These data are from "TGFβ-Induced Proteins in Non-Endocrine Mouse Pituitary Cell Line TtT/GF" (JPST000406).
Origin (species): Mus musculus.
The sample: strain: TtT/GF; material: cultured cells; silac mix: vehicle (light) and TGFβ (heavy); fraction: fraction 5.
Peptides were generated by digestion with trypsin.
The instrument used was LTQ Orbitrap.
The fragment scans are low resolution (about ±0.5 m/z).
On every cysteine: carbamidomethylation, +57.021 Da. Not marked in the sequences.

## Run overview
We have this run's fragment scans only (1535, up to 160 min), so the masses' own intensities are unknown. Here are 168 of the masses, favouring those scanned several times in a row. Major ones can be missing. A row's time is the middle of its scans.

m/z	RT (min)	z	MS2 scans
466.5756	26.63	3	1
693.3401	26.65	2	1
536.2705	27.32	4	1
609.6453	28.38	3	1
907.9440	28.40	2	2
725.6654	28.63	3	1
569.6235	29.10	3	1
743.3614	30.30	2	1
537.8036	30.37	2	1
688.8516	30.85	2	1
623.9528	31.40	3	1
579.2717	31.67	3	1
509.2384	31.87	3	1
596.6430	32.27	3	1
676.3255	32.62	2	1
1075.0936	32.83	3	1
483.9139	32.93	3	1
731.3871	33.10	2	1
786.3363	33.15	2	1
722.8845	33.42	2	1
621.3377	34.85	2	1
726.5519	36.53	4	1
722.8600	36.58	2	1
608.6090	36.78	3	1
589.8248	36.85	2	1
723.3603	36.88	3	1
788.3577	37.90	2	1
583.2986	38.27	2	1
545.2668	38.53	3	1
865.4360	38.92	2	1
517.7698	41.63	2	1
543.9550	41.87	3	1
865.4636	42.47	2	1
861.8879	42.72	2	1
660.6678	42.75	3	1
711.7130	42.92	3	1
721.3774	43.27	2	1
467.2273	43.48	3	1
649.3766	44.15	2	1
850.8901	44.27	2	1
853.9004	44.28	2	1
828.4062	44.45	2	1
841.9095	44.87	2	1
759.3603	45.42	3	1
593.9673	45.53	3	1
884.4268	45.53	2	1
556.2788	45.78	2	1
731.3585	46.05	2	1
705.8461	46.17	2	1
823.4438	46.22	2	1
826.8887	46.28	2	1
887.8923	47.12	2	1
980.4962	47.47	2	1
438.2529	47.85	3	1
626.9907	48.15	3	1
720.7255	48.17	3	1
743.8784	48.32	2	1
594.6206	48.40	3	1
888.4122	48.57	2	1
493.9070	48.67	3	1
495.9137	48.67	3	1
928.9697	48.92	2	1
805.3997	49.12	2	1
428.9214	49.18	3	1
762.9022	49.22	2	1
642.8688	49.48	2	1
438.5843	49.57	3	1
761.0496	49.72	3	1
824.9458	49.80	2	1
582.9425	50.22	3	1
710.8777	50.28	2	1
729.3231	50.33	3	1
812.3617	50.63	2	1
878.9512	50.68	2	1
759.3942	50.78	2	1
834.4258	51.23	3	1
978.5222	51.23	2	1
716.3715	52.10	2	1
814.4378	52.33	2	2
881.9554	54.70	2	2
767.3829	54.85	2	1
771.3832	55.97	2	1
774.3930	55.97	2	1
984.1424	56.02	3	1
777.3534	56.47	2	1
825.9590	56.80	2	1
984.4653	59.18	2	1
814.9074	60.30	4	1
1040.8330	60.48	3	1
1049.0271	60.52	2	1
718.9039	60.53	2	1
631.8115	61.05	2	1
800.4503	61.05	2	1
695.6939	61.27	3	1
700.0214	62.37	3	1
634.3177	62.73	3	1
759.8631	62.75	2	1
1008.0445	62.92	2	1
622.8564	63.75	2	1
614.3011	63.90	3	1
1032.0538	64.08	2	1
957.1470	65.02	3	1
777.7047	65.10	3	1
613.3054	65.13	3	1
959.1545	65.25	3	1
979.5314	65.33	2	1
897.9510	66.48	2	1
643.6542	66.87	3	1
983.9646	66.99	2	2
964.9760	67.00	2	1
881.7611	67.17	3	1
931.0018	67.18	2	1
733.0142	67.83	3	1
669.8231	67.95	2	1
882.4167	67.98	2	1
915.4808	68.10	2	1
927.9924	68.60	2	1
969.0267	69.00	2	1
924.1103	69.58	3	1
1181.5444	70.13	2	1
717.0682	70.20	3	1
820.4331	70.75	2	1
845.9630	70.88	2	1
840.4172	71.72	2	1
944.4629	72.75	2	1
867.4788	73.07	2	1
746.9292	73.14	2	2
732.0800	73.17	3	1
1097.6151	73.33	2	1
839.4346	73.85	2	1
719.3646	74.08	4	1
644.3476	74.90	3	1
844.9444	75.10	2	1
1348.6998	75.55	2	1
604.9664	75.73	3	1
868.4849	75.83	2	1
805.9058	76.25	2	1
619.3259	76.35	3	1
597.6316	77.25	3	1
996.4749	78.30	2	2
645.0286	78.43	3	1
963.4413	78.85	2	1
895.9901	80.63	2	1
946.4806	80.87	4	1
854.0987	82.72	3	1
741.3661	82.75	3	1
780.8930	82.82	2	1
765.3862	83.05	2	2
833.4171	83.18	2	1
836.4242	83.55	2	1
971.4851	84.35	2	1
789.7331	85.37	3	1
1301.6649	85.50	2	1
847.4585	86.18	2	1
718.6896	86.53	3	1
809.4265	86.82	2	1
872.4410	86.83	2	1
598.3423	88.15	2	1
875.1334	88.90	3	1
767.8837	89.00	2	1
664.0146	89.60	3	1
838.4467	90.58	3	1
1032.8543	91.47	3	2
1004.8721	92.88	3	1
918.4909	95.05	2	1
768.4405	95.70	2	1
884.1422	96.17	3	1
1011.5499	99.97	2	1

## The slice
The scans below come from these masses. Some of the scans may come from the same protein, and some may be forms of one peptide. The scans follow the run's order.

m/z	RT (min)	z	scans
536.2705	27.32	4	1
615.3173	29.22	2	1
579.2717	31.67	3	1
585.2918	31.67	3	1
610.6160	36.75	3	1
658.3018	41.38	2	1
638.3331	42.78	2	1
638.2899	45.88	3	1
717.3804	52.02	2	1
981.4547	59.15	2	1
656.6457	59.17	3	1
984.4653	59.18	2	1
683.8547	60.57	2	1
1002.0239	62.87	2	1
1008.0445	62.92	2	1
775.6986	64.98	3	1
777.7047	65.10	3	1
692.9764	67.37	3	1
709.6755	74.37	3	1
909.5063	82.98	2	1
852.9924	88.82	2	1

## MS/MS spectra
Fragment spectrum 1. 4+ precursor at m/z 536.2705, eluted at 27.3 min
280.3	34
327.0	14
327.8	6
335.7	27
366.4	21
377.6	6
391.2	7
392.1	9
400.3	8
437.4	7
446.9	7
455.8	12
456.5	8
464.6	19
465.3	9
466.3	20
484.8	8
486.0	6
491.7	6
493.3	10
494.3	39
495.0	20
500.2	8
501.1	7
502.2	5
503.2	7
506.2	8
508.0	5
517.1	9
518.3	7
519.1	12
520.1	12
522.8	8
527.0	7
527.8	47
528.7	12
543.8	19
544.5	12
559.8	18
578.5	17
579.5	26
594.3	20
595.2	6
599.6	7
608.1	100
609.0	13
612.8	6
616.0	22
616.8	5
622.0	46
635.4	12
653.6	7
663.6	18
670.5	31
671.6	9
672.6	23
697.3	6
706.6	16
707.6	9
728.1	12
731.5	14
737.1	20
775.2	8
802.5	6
Candidates, best first:
1. K(+6)R(+6)EEDEEGAVNAAHQGEVR(+6) - confident
Assignments: y2 280.3, y4 466.3, y5 594.3, y6 731.5, y6^2 366.4, y7 802.5, y9^2 494.3, y10^2 543.8, y11^2 579.5, y12^2 608.1, y13^2 672.6, y14^2 737.1, b5 670.5, b5^2 335.7, b10^2 578.5, b11^2 635.4, b13^2 706.6, b14^2 775.2, b17^3 622.0, y5 isotope 595.2, b5 isotope 671.6

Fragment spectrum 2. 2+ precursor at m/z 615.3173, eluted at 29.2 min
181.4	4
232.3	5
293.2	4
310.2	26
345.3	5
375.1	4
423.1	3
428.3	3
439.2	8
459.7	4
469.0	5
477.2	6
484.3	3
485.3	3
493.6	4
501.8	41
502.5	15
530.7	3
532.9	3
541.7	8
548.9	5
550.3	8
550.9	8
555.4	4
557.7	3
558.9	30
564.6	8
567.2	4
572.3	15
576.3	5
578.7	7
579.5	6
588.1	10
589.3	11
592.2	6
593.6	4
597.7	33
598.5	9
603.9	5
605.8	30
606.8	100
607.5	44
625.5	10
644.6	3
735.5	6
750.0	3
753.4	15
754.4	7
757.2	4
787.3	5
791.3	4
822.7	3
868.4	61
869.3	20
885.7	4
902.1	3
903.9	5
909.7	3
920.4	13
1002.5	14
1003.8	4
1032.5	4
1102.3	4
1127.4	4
Candidates, best first:
1. LNK(+6)DQWEER(+6) - confident
Assignments: y2 310.2, y3 439.2, y4 625.5, y5 753.4, y6 868.4, y7 1002.5, y7^2 501.8, y8^2 558.9, b4 477.2, b7 920.4, y2-NH3 293.2, b3-NH3 345.3, b8-NH3 1032.5, p-H2O^2 606.8, y5 isotope 754.4, y6 isotope 869.3

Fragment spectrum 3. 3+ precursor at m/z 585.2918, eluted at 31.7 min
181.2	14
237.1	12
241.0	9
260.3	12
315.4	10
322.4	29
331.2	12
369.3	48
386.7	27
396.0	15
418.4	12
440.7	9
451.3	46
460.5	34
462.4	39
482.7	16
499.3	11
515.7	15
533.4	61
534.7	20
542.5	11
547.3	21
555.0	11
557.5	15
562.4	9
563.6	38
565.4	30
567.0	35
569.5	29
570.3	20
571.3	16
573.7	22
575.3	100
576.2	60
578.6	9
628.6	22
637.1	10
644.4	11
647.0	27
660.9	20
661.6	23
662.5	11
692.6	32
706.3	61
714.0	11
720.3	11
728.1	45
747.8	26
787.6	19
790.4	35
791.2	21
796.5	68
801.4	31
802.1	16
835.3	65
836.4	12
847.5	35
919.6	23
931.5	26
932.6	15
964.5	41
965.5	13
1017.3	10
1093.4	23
Candidates, best first:
1. R(+6)PAEDMEEEQAFK(+6)R(+6) - confident
Assignments: y1 181.2, y2 315.4, y3 462.4, y4 533.4, y5 661.6, y6 790.4, y6^2 396.0, y7 919.6, y7^2 460.5, y12^2 747.8, y13^2 796.5, b2 260.3, b3 331.2, b5 575.3, b6 706.3, b7 835.3, b7^2 418.4, b8 964.5, b8^2 482.7, b9 1093.4, b11^2 647.0, b12^2 720.3, y5-NH3 644.4, b9^2 or a5 547.3, b13^2 or y13-H2O^2 787.6, y5 isotope 662.5, y6 isotope 791.2, b7 isotope 836.4, b8 isotope 965.5

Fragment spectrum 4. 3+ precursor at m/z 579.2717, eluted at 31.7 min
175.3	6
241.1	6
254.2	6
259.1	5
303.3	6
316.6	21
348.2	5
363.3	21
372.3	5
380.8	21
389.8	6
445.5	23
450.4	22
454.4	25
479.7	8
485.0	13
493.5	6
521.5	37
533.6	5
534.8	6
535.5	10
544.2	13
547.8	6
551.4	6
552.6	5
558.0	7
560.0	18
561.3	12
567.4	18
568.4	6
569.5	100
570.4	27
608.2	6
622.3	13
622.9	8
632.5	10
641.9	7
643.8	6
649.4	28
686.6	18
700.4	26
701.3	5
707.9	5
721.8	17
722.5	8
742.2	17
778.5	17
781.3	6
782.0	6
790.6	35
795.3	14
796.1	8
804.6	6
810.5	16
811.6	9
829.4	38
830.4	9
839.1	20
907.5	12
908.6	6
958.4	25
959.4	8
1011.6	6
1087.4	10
Candidates, best first:
1. RPAEDMEEEQAFKR - confident
Assignments: y1 175.3, y2 303.3, y3 450.4, y4 521.5, y5 649.4, y6 778.5, y7 907.5, y10^2 641.9, y12^2 742.2, y13^2 790.6, b2 254.2, b5 569.5, b6 700.4, b7 829.4, b8 958.4, b8^2 479.7, b9 1087.4, b9^2 544.2, b11^2 643.8, y5-NH3 632.5, y7-H2O^2 445.5, b5-H2O 551.4, b9-H2O^2 535.5, y7^2 or b4 454.4, b5 isotope 570.4, b6 isotope 701.3, b7 isotope 830.4, y7 isotope 908.6, b8 isotope 959.4

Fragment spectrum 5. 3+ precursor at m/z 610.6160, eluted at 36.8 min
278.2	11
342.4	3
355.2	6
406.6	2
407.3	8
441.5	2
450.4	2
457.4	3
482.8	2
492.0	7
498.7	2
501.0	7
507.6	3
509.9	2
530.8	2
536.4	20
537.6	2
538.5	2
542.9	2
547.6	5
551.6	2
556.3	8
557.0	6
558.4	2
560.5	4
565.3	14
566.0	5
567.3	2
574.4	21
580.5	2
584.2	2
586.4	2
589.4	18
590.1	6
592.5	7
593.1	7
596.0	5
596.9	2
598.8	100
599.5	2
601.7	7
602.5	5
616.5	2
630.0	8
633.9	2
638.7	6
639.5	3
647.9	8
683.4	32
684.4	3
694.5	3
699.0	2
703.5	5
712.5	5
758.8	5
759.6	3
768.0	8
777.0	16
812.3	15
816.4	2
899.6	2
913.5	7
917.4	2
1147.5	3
Candidates, best first:
1. VSHQGYGSTTEFEEPR(+6) - confident
Assignments: y2 278.2, y3 407.3, y4 536.4, y5 683.4, y6 812.3, y7 913.5, b8 816.4, b9 917.4, b10^2 509.9, b11 1147.5, b11^2 574.4, b12^2 647.9, b14^2 777.0, b11-H2O^2 565.3, y4 isotope 537.6, y5 isotope 684.4

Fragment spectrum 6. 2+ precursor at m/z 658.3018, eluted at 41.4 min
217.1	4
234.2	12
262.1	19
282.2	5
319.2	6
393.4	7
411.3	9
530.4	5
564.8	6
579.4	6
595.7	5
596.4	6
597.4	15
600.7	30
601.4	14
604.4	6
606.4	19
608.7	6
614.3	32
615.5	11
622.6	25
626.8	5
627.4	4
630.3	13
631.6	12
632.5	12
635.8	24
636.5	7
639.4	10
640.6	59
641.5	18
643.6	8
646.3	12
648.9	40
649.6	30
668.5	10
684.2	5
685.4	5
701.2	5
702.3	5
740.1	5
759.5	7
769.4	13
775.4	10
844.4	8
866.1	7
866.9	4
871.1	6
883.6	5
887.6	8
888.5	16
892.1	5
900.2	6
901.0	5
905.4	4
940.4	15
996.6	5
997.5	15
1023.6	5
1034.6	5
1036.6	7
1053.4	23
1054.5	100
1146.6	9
Candidates, best first:
1. NFGGGNTAWEEK(+6) - confident
Assignments: y2 282.2, y3 411.3, y4 597.4, y5 668.5, y6 769.4, y7 883.6, y8 940.4, y9 997.5, y10 1054.5, y11^2 601.4, b2 262.1, b3 319.2, b9 905.4, b10 1034.6, y4-H2O 579.4, y10-H2O 1036.6, b7-H2O 630.3, b8-NH3 702.3, b11-NH3 1146.6, a2 234.2, p-H2O^2 648.9

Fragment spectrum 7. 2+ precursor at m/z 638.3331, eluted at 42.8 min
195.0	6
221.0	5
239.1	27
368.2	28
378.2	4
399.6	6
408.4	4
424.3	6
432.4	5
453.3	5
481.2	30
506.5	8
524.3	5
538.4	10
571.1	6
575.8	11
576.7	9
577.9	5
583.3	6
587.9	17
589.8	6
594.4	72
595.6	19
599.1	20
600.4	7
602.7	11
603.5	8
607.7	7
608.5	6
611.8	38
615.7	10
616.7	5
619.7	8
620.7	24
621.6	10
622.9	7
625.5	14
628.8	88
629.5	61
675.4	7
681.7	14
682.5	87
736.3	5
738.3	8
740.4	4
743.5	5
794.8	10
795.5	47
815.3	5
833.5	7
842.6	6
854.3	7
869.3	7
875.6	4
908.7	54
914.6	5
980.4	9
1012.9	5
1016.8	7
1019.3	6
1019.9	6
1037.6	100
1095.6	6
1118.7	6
Candidates, best first:
1. THEILGSLEDR(+6) - confident
Assignments: y4 538.4, y5 625.5, y6 682.5, y7 795.5, y8 908.7, y9 1037.6, y10^2 587.9, b2 239.1, b3 368.2, b4 481.2, b5 594.4, b7 738.3, b9 980.4, b10 1095.6, y3-NH3 408.4, b2-H2O 221.0, b8-H2O 833.5, a4 453.3, p-H2O^2 629.5, b5 isotope 595.6

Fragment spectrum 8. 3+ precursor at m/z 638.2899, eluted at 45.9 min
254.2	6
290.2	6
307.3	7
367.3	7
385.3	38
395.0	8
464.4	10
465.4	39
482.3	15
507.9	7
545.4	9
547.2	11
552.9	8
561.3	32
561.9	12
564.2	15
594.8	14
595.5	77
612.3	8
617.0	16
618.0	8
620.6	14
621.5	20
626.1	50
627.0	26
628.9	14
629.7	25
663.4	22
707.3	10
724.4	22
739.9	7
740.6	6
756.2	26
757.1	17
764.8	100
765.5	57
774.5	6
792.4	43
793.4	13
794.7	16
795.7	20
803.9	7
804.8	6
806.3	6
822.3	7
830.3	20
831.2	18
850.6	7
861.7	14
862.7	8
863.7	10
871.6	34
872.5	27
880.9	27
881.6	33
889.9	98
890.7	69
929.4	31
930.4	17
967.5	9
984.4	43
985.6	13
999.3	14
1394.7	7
Candidates, best first:
1. K(+6)GDQCEFLHEYDMTK(+6) - confident
Assignments: y2 254.2, y3 385.3, y5 663.4, y6 792.4, y7 929.4, y7^2 465.4, y11^2 739.9, y12^2 803.9, y13^2 861.7, y14^2 889.9, b3 307.3, b6 724.4, b7 871.6, b8 984.4, b9^2 561.3, b10^2 626.1, b12^2 764.8, b13^2 830.3, y3-H2O 367.3, y4-H2O 482.3, y6-H2O 774.5, b3-NH3 290.2, b10-H2O^2 617.0, y9^2 or b5 595.5, b11^2 or b6-NH3 707.3, b14^2 or y14-H2O^2 880.9, y6 isotope 793.4, y7 isotope 930.4, b8 isotope 985.6

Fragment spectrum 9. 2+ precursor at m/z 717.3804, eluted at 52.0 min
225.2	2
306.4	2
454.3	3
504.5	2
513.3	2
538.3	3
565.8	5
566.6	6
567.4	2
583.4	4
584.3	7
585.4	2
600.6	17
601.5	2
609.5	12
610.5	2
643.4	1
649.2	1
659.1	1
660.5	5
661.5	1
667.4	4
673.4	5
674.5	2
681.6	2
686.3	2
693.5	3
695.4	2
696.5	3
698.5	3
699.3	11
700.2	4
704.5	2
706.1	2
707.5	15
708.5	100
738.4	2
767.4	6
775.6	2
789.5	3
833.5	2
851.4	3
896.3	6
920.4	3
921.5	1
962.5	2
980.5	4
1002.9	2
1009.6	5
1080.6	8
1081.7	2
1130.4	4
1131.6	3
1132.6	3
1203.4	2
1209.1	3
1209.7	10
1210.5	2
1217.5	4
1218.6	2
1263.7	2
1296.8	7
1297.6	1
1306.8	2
Candidates, best first:
1. HSEALEALETSIK(+6) - confident
Assignments: y4 454.3, y5 583.4, y6 696.5, y7 767.4, y9 1009.6, y10 1080.6, y11 1209.7, y12 1296.8, b5 538.3, b6 667.4, b7 738.4, b8 851.4, b9 980.5, b8-H2O 833.5, b9-H2O 962.5, b12-H2O 1263.7, p-H2O^2 708.5, y11 isotope 1210.5, y12 isotope 1297.6

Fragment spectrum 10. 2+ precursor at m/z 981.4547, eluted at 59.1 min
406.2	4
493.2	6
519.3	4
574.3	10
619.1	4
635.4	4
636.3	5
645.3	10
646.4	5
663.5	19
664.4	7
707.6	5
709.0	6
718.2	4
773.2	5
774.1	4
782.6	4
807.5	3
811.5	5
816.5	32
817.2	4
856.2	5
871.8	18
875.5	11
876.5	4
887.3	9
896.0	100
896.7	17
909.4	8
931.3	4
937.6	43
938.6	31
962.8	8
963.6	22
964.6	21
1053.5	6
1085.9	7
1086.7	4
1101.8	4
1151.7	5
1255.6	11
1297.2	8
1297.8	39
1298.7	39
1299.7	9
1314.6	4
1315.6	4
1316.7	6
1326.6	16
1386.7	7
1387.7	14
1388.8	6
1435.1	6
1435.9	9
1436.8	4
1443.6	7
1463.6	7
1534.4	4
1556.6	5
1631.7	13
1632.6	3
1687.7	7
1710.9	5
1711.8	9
Candidates, best first:
1. MAQPAHASDEIYEIMQK - confident
Assignments: y3 406.2, y4 519.3, y6 811.5, y8 1053.5, y10 1255.6, y11 1326.6, y12 1463.6, y14 1631.7, y14^2 816.5, b6 636.3, b9 909.4, b12 1314.6, b13 1443.6, b14 1556.6, b15 1687.7, y14 isotope 1632.6

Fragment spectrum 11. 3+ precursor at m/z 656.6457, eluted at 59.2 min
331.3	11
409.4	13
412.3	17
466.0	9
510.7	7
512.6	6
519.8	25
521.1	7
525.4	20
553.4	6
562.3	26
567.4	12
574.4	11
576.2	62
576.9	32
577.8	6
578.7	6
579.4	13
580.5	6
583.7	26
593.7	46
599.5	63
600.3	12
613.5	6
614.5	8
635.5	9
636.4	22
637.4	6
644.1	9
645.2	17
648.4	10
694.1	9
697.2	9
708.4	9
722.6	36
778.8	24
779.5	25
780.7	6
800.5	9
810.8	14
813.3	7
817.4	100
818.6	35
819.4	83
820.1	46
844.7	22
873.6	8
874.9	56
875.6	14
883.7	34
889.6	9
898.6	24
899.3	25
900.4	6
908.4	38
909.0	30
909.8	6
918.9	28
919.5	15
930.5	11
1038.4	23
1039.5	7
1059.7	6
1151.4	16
Compared with scan 10, this peptide measures about 6.02 Da heavier. Shifted by that mass, divided by the ion's charge: that scan's y3 to 412.3, y4 to 525.4, y6 to 817.4, y8 to 1059.7, y14^2 to 819.4.
Candidates, best first:
1. MAQPAHASDEIYEIMQK(+6) - confident
Assignments: y3 412.3, y4 525.4, y6 817.4, y6^2 409.4, y7 930.5, y7^2 466.0, y8 1059.7, y14^2 819.4, y15^2 883.7, y16^2 918.9, b3 331.3, b10 1038.4, b10^2 519.8, b11 1151.4, b11^2 576.2, b13^2 722.6, b14^2 778.8, b15^2 844.7, b16^2 908.4, y6-NH3 800.5, b10-H2O^2 510.7, b11-H2O^2 567.4, b6 or y5-H2O 636.4, y6 isotope 818.6, b10 isotope 1039.5

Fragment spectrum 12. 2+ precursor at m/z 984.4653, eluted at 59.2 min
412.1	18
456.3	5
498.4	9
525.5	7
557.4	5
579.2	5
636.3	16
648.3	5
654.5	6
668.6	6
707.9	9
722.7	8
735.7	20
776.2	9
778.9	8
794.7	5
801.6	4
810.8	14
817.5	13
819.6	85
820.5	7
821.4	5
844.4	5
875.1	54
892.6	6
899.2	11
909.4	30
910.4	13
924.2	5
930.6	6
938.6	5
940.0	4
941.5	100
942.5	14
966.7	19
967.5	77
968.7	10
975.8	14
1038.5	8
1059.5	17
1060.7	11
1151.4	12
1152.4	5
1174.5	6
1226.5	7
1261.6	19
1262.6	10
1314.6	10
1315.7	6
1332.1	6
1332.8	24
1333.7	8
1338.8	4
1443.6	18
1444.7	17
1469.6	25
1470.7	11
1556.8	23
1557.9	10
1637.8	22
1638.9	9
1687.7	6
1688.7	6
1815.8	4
Same neutral mass as scan 11, at another charge and at about the same time. The peaks in common include scan 11's b11, b14^2, b15^2, y3, y6, y7, y8 and y14^2.
Candidates, best first:
1. MAQPAHASDEIYEIMQK(+6) - confident
Assignments: y3 412.1, y5 654.5, y6 817.5, y7 930.6, y8 1059.5, y9 1174.5, y10 1261.6, y11 1332.8, y12 1469.6, y14 1637.8, y14^2 819.6, b6 636.3, b9 909.4, b10 1038.5, b11 1151.4, b12 1314.6, b13 1443.6, b14 1556.8, b14^2 778.9, b15 1687.7, b15^2 844.4, b16 1815.8, p-H2O^2 975.8, b9 isotope 910.4, y8 isotope 1060.7, b11 isotope 1152.4, y10 isotope 1262.6, y11 isotope 1333.7, b13 isotope 1444.7, y12 isotope 1470.7, b14 isotope 1557.9, y14 isotope 1638.9, b15 isotope 1688.7

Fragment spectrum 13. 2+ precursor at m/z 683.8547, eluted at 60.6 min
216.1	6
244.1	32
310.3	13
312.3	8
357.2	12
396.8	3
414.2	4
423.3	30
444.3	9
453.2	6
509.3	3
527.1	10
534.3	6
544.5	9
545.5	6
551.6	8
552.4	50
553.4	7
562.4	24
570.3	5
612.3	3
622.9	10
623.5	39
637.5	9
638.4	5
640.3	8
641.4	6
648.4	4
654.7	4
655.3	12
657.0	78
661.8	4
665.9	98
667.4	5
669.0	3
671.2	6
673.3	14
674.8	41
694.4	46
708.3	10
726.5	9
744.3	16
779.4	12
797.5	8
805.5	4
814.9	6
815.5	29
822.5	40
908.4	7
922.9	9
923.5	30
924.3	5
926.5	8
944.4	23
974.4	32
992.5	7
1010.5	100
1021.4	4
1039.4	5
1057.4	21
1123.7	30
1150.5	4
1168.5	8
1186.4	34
Candidates, best first:
1. GWLSTQAAELER(+6) - confident
Assignments: y2 310.3, y3 423.3, y4 552.4, y5 623.5, y6 694.4, y7 822.5, y8 923.5, y9 1010.5, y10 1123.7, y10^2 562.4, b2 244.1, b3 357.2, b4 444.3, b6 673.3, b7 744.3, b8 815.5, b9 944.4, b10 1057.4, b11 1186.4, y4-H2O 534.3, y7-NH3 805.5, y9-H2O 992.5, b5-H2O 527.1, b7-H2O 726.5, b8-H2O 797.5, b9-H2O 926.5, b10-H2O 1039.4, b11-H2O 1168.5, a2 216.1, b6-H2O or y11^2 655.3, p-H2O^2 674.8, y4 isotope 553.4

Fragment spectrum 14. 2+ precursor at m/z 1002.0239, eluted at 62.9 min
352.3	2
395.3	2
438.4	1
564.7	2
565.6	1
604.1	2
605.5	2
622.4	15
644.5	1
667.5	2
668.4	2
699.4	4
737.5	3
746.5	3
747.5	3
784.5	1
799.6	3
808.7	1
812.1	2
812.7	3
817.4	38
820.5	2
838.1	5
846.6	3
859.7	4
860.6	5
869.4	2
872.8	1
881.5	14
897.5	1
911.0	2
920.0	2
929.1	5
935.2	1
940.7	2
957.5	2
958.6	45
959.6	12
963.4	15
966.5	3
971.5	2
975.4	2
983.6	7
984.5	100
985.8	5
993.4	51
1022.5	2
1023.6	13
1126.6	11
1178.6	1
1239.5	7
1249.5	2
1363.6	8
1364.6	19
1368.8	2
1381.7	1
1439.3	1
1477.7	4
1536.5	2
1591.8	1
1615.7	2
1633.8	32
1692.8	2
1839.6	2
Candidates, best first:
1. QLKPPAELYPEDINTFK - confident
Assignments: y3 395.3, y5 622.4, y6 737.5, y8 963.4, y9 1126.6, y10 1239.5, y11 1368.8, y14 1633.8, y14^2 817.4, y15^2 881.5, b12 1381.7, b7-H2O 746.5, b7-NH3 747.5, b8-H2O 859.7, b8-NH3 860.6, b9-H2O 1022.5, b9-NH3 1023.6, b12-H2O 1363.6, b12-NH3 1364.6, b13-NH3 1477.7, p-H2O^2 993.4

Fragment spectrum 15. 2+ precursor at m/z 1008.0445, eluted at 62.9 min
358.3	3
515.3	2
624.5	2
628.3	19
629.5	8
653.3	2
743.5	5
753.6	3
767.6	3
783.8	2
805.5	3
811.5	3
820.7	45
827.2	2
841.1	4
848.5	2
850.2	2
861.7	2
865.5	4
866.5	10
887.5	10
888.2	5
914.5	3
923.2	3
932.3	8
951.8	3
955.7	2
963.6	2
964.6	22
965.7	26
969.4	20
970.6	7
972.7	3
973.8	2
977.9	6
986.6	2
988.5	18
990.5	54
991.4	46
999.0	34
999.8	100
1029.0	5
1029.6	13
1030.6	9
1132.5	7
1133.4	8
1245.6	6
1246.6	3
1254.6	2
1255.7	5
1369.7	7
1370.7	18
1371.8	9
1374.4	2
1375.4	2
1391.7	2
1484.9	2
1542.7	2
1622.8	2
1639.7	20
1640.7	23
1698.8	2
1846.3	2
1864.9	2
Candidates, best first:
1. QLK(+6)PPAELYPEDINTFK(+6) - confident
Assignments: y4 515.3, y5 628.3, y6 743.5, y8 969.4, y9 1132.5, y10 1245.6, y13 1542.7, y14 1639.7, y14^2 820.7, y15^2 887.5, y14-NH3 1622.8, y14-H2O^2 811.5, b3-H2O 358.3, b7-NH3 753.6, b8-H2O 865.5, b8-NH3 866.5, b9-NH3 1029.6, b11-H2O 1254.6, b11-NH3 1255.7, b12-H2O 1369.7, b12-NH3 1370.7, b15-NH3 1698.8, p-H2O^2 999.0, y5 isotope 629.5, y8 isotope 970.6, b9-NH3 isotope 1030.6, y10 isotope 1246.6, b12-NH3 isotope 1371.8, y14 isotope 1640.7

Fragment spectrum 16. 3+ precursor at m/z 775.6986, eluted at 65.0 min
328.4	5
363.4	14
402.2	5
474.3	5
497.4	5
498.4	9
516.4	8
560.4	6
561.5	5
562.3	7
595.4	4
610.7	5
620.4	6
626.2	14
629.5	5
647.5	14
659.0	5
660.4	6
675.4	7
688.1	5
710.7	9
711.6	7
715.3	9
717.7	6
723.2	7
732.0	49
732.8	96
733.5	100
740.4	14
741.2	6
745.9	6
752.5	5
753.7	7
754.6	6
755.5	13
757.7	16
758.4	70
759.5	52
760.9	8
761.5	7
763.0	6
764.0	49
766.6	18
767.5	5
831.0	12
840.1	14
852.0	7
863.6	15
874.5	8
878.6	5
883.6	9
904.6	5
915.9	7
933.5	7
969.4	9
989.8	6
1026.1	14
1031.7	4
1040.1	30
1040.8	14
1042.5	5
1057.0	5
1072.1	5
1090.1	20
Candidates, best first:
1. FVFTPHMEAECLSESTALQK - confident
Assignments: y5 560.4, y6 647.5, y8 863.6, y13^2 733.5, y16^2 915.9, y18^2 1040.1, b10^2 595.4, b11^2 675.4, b12^2 732.0, b14^2 840.1, b15^2 883.6, b17^2 969.4, b18^2 1026.1, y6-H2O 629.5, y7-H2O 758.4, b9-H2O 1042.5, b13-H2O^2 766.6, b14-H2O^2 831.0

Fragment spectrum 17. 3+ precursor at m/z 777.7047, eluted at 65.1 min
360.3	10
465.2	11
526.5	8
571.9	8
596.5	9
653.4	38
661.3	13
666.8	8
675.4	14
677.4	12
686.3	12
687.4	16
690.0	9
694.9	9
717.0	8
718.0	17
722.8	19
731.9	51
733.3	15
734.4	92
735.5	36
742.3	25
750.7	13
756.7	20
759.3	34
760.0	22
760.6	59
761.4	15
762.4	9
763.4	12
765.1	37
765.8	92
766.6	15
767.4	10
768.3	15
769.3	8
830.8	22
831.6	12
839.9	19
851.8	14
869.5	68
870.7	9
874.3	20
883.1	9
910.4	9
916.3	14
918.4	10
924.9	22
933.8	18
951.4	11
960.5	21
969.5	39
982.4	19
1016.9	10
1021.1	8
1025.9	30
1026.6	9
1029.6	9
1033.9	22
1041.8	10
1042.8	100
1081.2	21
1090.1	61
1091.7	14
Relative to scan 16, this peptide measures about 6.02 Da heavier. Recurring here: scan 16's b11^2, b12^2, b14^2 and b18^2. Moved by the same mass, divided by the ion's charge: that scan's y6 to 653.4, y8 to 869.5, y18^2 to 1042.8.
Candidates, best first:
1. FVFTPHMEAECLSESTALQK(+6) - confident
Assignments: y4 465.2, y6 653.4, y8 869.5, y9 982.4, y10^2 571.9, y18^2 1042.8, b11^2 675.4, b12^2 731.9, b14^2 839.9, b18^2 1025.9, b19^2 1090.1, b17-H2O^2 or y17-H2O^2 960.5, y17^2 or b17^2 969.5

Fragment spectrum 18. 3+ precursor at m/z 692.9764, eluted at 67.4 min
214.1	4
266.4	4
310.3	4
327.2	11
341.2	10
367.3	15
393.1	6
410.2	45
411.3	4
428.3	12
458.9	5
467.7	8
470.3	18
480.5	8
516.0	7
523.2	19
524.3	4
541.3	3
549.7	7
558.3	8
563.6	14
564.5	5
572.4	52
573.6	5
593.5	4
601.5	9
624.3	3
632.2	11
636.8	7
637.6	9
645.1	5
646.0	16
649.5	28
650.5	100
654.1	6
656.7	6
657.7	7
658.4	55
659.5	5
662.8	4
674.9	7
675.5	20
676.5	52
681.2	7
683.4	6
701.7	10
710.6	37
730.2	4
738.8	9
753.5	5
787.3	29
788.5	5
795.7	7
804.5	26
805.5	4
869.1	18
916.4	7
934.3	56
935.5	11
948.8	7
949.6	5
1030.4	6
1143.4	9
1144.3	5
Candidates, best first:
1. THNSALEYNIFEGMECR(+6) - confident
Assignments: y2 341.2, y3 470.3, y4 601.5, y5 658.4, y6 787.3, y7 934.3, y7^2 467.7, y10^2 662.8, b6 624.3, b7 753.5, b9 1030.4, b10^2 572.4, b11^2 646.0, b12^2 710.6, b13^2 738.8, b14^2 804.5, b15^2 869.1, b10-H2O^2 or b10-NH3^2 563.6, y5 isotope 659.5, y6 isotope 788.5, y7 isotope 935.5

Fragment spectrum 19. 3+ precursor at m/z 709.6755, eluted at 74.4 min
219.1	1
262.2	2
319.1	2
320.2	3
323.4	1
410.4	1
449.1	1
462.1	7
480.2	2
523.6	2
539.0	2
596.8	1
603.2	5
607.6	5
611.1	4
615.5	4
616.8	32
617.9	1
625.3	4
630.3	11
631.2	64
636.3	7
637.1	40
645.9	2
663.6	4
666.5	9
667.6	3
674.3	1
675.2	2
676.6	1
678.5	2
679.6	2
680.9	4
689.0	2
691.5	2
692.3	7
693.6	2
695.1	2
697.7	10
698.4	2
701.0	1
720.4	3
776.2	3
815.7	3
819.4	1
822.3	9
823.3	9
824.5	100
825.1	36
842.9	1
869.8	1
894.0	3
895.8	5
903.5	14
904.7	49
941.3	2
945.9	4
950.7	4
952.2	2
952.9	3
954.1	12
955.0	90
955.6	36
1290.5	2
Candidates, best first:
1. SMTCPSTGLEEDVLFHIGK(+6) - confident
Assignments: y6 720.4, y14^2 776.2, y15^2 824.5, y16^2 904.7, y17^2 955.0, y17^3 637.1, y18^3 680.9, b3 320.2, b8 822.3, b4-H2O 462.1, b12-H2O 1290.5, b16-H2O^2 894.0, b17-H2O^2 950.7, a6 636.3

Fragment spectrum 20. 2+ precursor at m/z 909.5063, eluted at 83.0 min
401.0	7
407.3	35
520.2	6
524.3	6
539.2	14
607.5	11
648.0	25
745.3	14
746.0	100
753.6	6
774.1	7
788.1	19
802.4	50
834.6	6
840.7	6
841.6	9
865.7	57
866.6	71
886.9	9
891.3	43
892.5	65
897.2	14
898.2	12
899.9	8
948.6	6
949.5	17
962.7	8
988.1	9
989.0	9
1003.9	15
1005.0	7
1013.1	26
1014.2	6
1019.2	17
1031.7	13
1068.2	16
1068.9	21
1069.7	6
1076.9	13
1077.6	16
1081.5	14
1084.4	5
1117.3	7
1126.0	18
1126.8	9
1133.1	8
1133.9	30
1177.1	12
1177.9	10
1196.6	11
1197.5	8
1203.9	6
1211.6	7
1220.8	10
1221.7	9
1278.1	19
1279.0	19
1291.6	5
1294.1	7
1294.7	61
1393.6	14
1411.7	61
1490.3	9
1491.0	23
Candidates, best first:
1. TLLPVPTFENVSIPER(+6) - confident
Assignments: y3 407.3, y4 520.2, y5 607.5, y8 949.5, y11 1294.7, y11^2 648.0, y13^2 746.0, y14^2 802.4, b5 524.3, b11 1211.6, b13 1411.7, y12 or b13-H2O 1393.6, y13 or b14-H2O 1491.0

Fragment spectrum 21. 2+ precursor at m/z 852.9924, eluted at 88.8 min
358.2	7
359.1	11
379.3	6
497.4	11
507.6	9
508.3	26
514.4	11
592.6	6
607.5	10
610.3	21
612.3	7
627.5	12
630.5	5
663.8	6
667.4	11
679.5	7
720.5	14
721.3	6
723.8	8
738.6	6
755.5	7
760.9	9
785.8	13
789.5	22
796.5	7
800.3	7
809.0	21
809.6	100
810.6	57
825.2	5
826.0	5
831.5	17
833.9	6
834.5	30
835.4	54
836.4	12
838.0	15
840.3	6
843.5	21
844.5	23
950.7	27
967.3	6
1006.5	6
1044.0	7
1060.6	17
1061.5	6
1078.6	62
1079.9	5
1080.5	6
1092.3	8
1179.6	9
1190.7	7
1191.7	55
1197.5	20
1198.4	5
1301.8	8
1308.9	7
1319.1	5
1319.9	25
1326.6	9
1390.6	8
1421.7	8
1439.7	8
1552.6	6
Candidates, best first:
1. ISNAQLQTELVEILK(+6) - confident
Assignments: y3 379.3, y4 508.3, y5 607.5, y6 720.5, y8 950.7, y9 1078.6, y10 1191.7, y11 1319.9, y14^2 796.5, b5 514.4, b6 627.5, b7 755.5, b11 1197.5, b12 1326.6, b13 1439.7, y7-H2O 831.5, y9-H2O 1060.6, y11-H2O 1301.8, b5-NH3 497.4, b6-NH3 610.3, b10-H2O 1080.5, b11-H2O 1179.6, b13-H2O 1421.7, a4 358.2, y6 isotope 721.3, b11 isotope 1198.4

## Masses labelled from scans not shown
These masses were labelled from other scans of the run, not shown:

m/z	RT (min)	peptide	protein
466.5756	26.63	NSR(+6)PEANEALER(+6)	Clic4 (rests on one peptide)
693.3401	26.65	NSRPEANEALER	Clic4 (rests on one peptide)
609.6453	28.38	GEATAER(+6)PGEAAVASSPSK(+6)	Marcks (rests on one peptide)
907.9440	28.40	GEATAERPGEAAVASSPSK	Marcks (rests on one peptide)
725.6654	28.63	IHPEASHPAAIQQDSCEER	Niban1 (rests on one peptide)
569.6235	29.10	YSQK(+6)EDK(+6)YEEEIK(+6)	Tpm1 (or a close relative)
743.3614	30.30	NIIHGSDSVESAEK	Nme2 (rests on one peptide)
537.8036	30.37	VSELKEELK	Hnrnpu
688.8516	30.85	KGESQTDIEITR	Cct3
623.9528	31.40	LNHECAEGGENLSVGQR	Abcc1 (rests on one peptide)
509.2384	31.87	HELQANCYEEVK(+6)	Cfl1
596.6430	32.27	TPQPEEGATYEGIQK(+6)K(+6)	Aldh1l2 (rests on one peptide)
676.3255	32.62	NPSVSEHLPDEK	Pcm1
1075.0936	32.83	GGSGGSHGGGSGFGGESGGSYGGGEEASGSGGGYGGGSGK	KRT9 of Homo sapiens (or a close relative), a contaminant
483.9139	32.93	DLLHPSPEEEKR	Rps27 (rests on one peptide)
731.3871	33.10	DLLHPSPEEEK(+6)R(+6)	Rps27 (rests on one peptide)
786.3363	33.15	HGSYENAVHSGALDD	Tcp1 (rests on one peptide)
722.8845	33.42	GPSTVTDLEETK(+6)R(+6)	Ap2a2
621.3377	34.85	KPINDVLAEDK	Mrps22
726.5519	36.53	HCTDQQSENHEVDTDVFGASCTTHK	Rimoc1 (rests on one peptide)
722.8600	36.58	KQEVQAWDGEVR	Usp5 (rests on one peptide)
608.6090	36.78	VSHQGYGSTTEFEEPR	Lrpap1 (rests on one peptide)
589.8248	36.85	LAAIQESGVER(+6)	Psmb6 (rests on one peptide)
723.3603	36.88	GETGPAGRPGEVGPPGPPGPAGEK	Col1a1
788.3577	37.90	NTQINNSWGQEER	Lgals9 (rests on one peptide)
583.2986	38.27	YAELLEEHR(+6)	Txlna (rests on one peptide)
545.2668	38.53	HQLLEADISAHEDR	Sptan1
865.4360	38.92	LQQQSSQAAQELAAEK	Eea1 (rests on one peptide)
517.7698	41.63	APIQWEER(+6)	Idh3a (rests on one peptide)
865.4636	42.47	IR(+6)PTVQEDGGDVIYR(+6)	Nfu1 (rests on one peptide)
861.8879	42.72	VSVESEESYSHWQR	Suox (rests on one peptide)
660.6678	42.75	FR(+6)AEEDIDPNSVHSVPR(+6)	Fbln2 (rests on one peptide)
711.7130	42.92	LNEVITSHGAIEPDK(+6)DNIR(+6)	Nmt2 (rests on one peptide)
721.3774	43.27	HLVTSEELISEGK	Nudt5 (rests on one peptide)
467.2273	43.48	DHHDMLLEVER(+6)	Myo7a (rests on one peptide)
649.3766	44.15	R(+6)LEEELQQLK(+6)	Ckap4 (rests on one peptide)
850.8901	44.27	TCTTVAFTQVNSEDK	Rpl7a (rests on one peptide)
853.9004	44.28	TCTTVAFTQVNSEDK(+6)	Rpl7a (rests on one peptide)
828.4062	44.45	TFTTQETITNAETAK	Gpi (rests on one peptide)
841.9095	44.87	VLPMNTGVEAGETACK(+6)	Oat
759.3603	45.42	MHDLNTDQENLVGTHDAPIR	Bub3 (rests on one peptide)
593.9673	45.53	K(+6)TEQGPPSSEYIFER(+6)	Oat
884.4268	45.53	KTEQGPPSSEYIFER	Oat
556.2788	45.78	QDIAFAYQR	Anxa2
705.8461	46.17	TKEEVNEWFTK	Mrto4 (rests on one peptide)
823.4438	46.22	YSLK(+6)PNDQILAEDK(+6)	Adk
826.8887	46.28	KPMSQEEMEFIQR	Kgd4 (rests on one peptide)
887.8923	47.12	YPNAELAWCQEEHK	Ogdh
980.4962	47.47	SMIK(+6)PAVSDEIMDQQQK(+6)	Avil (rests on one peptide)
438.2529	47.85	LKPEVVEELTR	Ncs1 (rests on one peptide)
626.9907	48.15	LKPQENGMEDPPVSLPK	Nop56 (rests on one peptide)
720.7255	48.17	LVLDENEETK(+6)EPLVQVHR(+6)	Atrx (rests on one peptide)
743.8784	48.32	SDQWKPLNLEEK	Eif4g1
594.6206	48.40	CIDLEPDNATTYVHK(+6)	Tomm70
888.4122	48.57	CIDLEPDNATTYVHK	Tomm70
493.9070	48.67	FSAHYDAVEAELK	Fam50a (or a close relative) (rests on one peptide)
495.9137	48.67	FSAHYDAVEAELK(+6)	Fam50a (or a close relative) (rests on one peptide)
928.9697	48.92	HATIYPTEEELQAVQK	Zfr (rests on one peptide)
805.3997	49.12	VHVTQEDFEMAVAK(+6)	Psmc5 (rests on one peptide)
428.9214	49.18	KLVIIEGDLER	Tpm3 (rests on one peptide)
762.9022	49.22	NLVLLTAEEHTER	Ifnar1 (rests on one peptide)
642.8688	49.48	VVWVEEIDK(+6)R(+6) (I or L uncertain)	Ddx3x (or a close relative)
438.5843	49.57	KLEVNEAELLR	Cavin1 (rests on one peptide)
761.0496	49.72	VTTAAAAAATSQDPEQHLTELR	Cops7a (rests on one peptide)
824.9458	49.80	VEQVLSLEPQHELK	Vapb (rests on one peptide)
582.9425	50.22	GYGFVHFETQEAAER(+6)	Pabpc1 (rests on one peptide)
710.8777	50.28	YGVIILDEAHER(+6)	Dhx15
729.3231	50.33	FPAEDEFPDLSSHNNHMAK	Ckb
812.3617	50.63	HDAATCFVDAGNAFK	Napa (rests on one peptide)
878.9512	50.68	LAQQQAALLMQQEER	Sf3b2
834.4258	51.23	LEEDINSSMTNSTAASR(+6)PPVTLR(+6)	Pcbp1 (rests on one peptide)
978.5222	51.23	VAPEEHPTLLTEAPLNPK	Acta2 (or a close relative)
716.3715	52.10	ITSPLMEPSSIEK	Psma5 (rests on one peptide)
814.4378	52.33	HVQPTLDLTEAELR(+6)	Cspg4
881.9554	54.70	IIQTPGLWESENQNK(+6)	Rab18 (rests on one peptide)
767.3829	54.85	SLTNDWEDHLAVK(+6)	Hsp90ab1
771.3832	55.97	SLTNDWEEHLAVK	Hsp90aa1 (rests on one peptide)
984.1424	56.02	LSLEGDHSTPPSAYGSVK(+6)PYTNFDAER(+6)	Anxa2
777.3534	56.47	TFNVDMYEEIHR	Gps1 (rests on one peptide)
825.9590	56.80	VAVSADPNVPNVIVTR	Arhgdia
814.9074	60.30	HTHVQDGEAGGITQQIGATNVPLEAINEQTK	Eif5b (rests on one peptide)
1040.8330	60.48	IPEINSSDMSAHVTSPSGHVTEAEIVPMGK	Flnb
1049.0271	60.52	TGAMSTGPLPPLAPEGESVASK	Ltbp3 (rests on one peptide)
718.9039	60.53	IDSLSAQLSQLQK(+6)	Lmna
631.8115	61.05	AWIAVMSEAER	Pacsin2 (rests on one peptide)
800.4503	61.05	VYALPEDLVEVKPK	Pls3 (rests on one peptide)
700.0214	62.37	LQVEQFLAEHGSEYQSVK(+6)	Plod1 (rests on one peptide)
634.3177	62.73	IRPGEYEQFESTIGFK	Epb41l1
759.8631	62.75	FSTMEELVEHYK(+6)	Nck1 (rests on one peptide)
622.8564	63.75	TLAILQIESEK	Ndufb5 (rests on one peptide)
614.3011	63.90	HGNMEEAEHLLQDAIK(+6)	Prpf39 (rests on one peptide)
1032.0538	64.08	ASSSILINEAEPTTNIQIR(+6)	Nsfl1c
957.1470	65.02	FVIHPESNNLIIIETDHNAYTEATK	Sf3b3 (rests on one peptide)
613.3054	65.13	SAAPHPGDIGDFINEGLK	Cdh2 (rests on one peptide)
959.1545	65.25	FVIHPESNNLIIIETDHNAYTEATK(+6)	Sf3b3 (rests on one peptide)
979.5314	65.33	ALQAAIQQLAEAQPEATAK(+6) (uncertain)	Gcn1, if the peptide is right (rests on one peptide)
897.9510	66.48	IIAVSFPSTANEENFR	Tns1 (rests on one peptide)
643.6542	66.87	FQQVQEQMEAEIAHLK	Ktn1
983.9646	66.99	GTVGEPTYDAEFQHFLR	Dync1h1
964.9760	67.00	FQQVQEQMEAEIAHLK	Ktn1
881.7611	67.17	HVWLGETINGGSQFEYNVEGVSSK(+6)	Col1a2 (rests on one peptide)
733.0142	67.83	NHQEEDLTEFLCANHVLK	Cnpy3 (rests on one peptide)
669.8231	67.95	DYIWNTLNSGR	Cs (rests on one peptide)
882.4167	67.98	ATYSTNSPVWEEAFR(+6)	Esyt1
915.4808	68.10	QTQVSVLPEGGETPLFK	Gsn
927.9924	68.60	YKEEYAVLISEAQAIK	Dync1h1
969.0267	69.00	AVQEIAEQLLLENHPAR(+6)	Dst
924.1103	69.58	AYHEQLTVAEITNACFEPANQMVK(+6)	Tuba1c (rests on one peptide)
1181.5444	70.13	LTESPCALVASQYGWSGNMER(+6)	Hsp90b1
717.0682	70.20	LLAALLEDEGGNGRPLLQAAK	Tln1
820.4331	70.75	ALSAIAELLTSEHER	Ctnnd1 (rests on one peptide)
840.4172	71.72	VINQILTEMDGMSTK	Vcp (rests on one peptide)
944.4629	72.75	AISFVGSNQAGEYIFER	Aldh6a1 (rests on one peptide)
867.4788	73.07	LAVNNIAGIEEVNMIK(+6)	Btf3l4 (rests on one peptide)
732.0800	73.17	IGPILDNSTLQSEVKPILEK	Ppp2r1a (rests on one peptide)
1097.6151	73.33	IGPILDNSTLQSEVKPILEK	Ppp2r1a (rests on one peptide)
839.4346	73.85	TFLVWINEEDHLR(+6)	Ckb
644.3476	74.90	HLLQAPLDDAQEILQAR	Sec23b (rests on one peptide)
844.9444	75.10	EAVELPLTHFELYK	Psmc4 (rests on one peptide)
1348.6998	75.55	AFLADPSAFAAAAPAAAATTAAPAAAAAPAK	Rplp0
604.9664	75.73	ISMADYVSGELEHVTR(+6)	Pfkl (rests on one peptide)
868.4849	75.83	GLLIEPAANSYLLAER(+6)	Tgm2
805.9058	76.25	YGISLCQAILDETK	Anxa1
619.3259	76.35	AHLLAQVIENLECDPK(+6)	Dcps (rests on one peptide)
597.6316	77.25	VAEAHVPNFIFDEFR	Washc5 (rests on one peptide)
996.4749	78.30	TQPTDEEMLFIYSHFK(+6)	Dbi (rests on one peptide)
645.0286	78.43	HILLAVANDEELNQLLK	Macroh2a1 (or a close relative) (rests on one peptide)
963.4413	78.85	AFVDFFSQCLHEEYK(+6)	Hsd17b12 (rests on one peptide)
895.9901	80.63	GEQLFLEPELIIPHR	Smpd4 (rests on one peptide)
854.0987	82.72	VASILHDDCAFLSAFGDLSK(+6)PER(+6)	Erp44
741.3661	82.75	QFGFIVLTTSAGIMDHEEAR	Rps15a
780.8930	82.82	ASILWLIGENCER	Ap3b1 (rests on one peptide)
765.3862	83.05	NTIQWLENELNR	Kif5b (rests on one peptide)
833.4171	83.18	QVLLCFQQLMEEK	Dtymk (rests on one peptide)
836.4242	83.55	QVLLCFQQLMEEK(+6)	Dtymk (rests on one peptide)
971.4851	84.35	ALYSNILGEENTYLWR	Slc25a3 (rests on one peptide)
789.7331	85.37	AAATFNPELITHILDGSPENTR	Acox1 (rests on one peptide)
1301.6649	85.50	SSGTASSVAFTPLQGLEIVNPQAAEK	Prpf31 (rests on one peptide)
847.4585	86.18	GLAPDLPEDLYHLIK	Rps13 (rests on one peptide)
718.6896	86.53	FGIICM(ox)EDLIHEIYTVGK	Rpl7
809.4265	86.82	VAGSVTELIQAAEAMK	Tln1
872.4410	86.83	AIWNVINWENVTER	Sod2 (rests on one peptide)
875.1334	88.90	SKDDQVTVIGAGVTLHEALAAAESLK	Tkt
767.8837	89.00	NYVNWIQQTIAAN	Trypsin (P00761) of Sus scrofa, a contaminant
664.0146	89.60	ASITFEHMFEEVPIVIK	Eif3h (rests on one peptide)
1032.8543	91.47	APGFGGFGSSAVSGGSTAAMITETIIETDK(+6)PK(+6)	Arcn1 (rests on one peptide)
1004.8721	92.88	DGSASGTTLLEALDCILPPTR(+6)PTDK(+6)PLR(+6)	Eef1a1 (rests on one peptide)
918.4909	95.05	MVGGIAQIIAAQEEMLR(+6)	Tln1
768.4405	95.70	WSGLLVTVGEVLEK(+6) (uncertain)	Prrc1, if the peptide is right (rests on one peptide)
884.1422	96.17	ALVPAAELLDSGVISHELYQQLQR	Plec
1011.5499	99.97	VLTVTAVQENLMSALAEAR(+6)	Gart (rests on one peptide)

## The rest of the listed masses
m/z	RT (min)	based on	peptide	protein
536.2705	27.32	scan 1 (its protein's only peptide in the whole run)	K(+6)R(+6)EEDEEGAVNAAHQGEVR(+6)	Vcan (rests on one peptide)
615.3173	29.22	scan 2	LNK(+6)DQWEER(+6)	Msn
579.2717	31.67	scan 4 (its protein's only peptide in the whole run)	RPAEDMEEEQAFKR	Hnrnpk (rests on one peptide)
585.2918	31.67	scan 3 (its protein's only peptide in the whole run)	R(+6)PAEDMEEEQAFK(+6)R(+6)	Hnrnpk (rests on one peptide)
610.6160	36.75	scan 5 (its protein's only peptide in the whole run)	VSHQGYGSTTEFEEPR(+6)	Lrpap1 (rests on one peptide)
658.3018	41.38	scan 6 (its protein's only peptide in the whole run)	NFGGGNTAWEEK(+6)	Creld2 (rests on one peptide)
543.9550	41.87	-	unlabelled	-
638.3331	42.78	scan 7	THEILGSLEDR(+6)	Nes
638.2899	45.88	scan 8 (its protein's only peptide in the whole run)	K(+6)GDQCEFLHEYDMTK(+6)	Cpsf4 (rests on one peptide)
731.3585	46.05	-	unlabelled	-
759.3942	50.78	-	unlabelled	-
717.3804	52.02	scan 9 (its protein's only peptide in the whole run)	HSEALEALETSIK(+6)	Farp1 (rests on one peptide)
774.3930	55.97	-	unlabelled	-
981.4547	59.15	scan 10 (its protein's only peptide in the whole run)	MAQPAHASDEIYEIMQK	Pdgfrb (rests on one peptide)
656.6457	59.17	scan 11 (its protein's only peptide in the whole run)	MAQPAHASDEIYEIMQK(+6)	Pdgfrb (rests on one peptide)
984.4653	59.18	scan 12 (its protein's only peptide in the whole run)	MAQPAHASDEIYEIMQK(+6)	Pdgfrb (rests on one peptide)
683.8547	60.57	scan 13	GWLSTQAAELER(+6)	Nes
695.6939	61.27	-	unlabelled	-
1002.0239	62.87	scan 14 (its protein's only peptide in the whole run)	QLKPPAELYPEDINTFK	Immt (rests on one peptide)
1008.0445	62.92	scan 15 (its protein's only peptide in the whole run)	QLK(+6)PPAELYPEDINTFK(+6)	Immt (rests on one peptide)
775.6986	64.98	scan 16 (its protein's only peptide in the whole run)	FVFTPHMEAECLSESTALQK	Fasn (rests on one peptide)
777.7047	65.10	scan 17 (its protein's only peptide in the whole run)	FVFTPHMEAECLSESTALQK(+6)	Fasn (rests on one peptide)
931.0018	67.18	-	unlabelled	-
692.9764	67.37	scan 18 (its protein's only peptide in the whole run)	THNSALEYNIFEGMECR(+6)	Dpysl2 (rests on one peptide)
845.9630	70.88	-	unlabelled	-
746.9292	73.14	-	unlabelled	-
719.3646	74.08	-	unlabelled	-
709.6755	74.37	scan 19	SMTCPSTGLEEDVLFHIGK(+6)	Ogdh
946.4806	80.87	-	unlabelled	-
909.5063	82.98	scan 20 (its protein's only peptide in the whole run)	TLLPVPTFENVSIPER(+6)	Mrpl16 (rests on one peptide)
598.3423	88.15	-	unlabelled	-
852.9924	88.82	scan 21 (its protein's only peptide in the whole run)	ISNAQLQTELVEILK(+6)	Cul5 (rests on one peptide)
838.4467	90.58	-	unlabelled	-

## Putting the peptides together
- Scans 7 and 13: 2 peptides of Nestin (Nes, Q6P5H2). These scans cover residues 124-135 and 913-923 of its 1864 residues.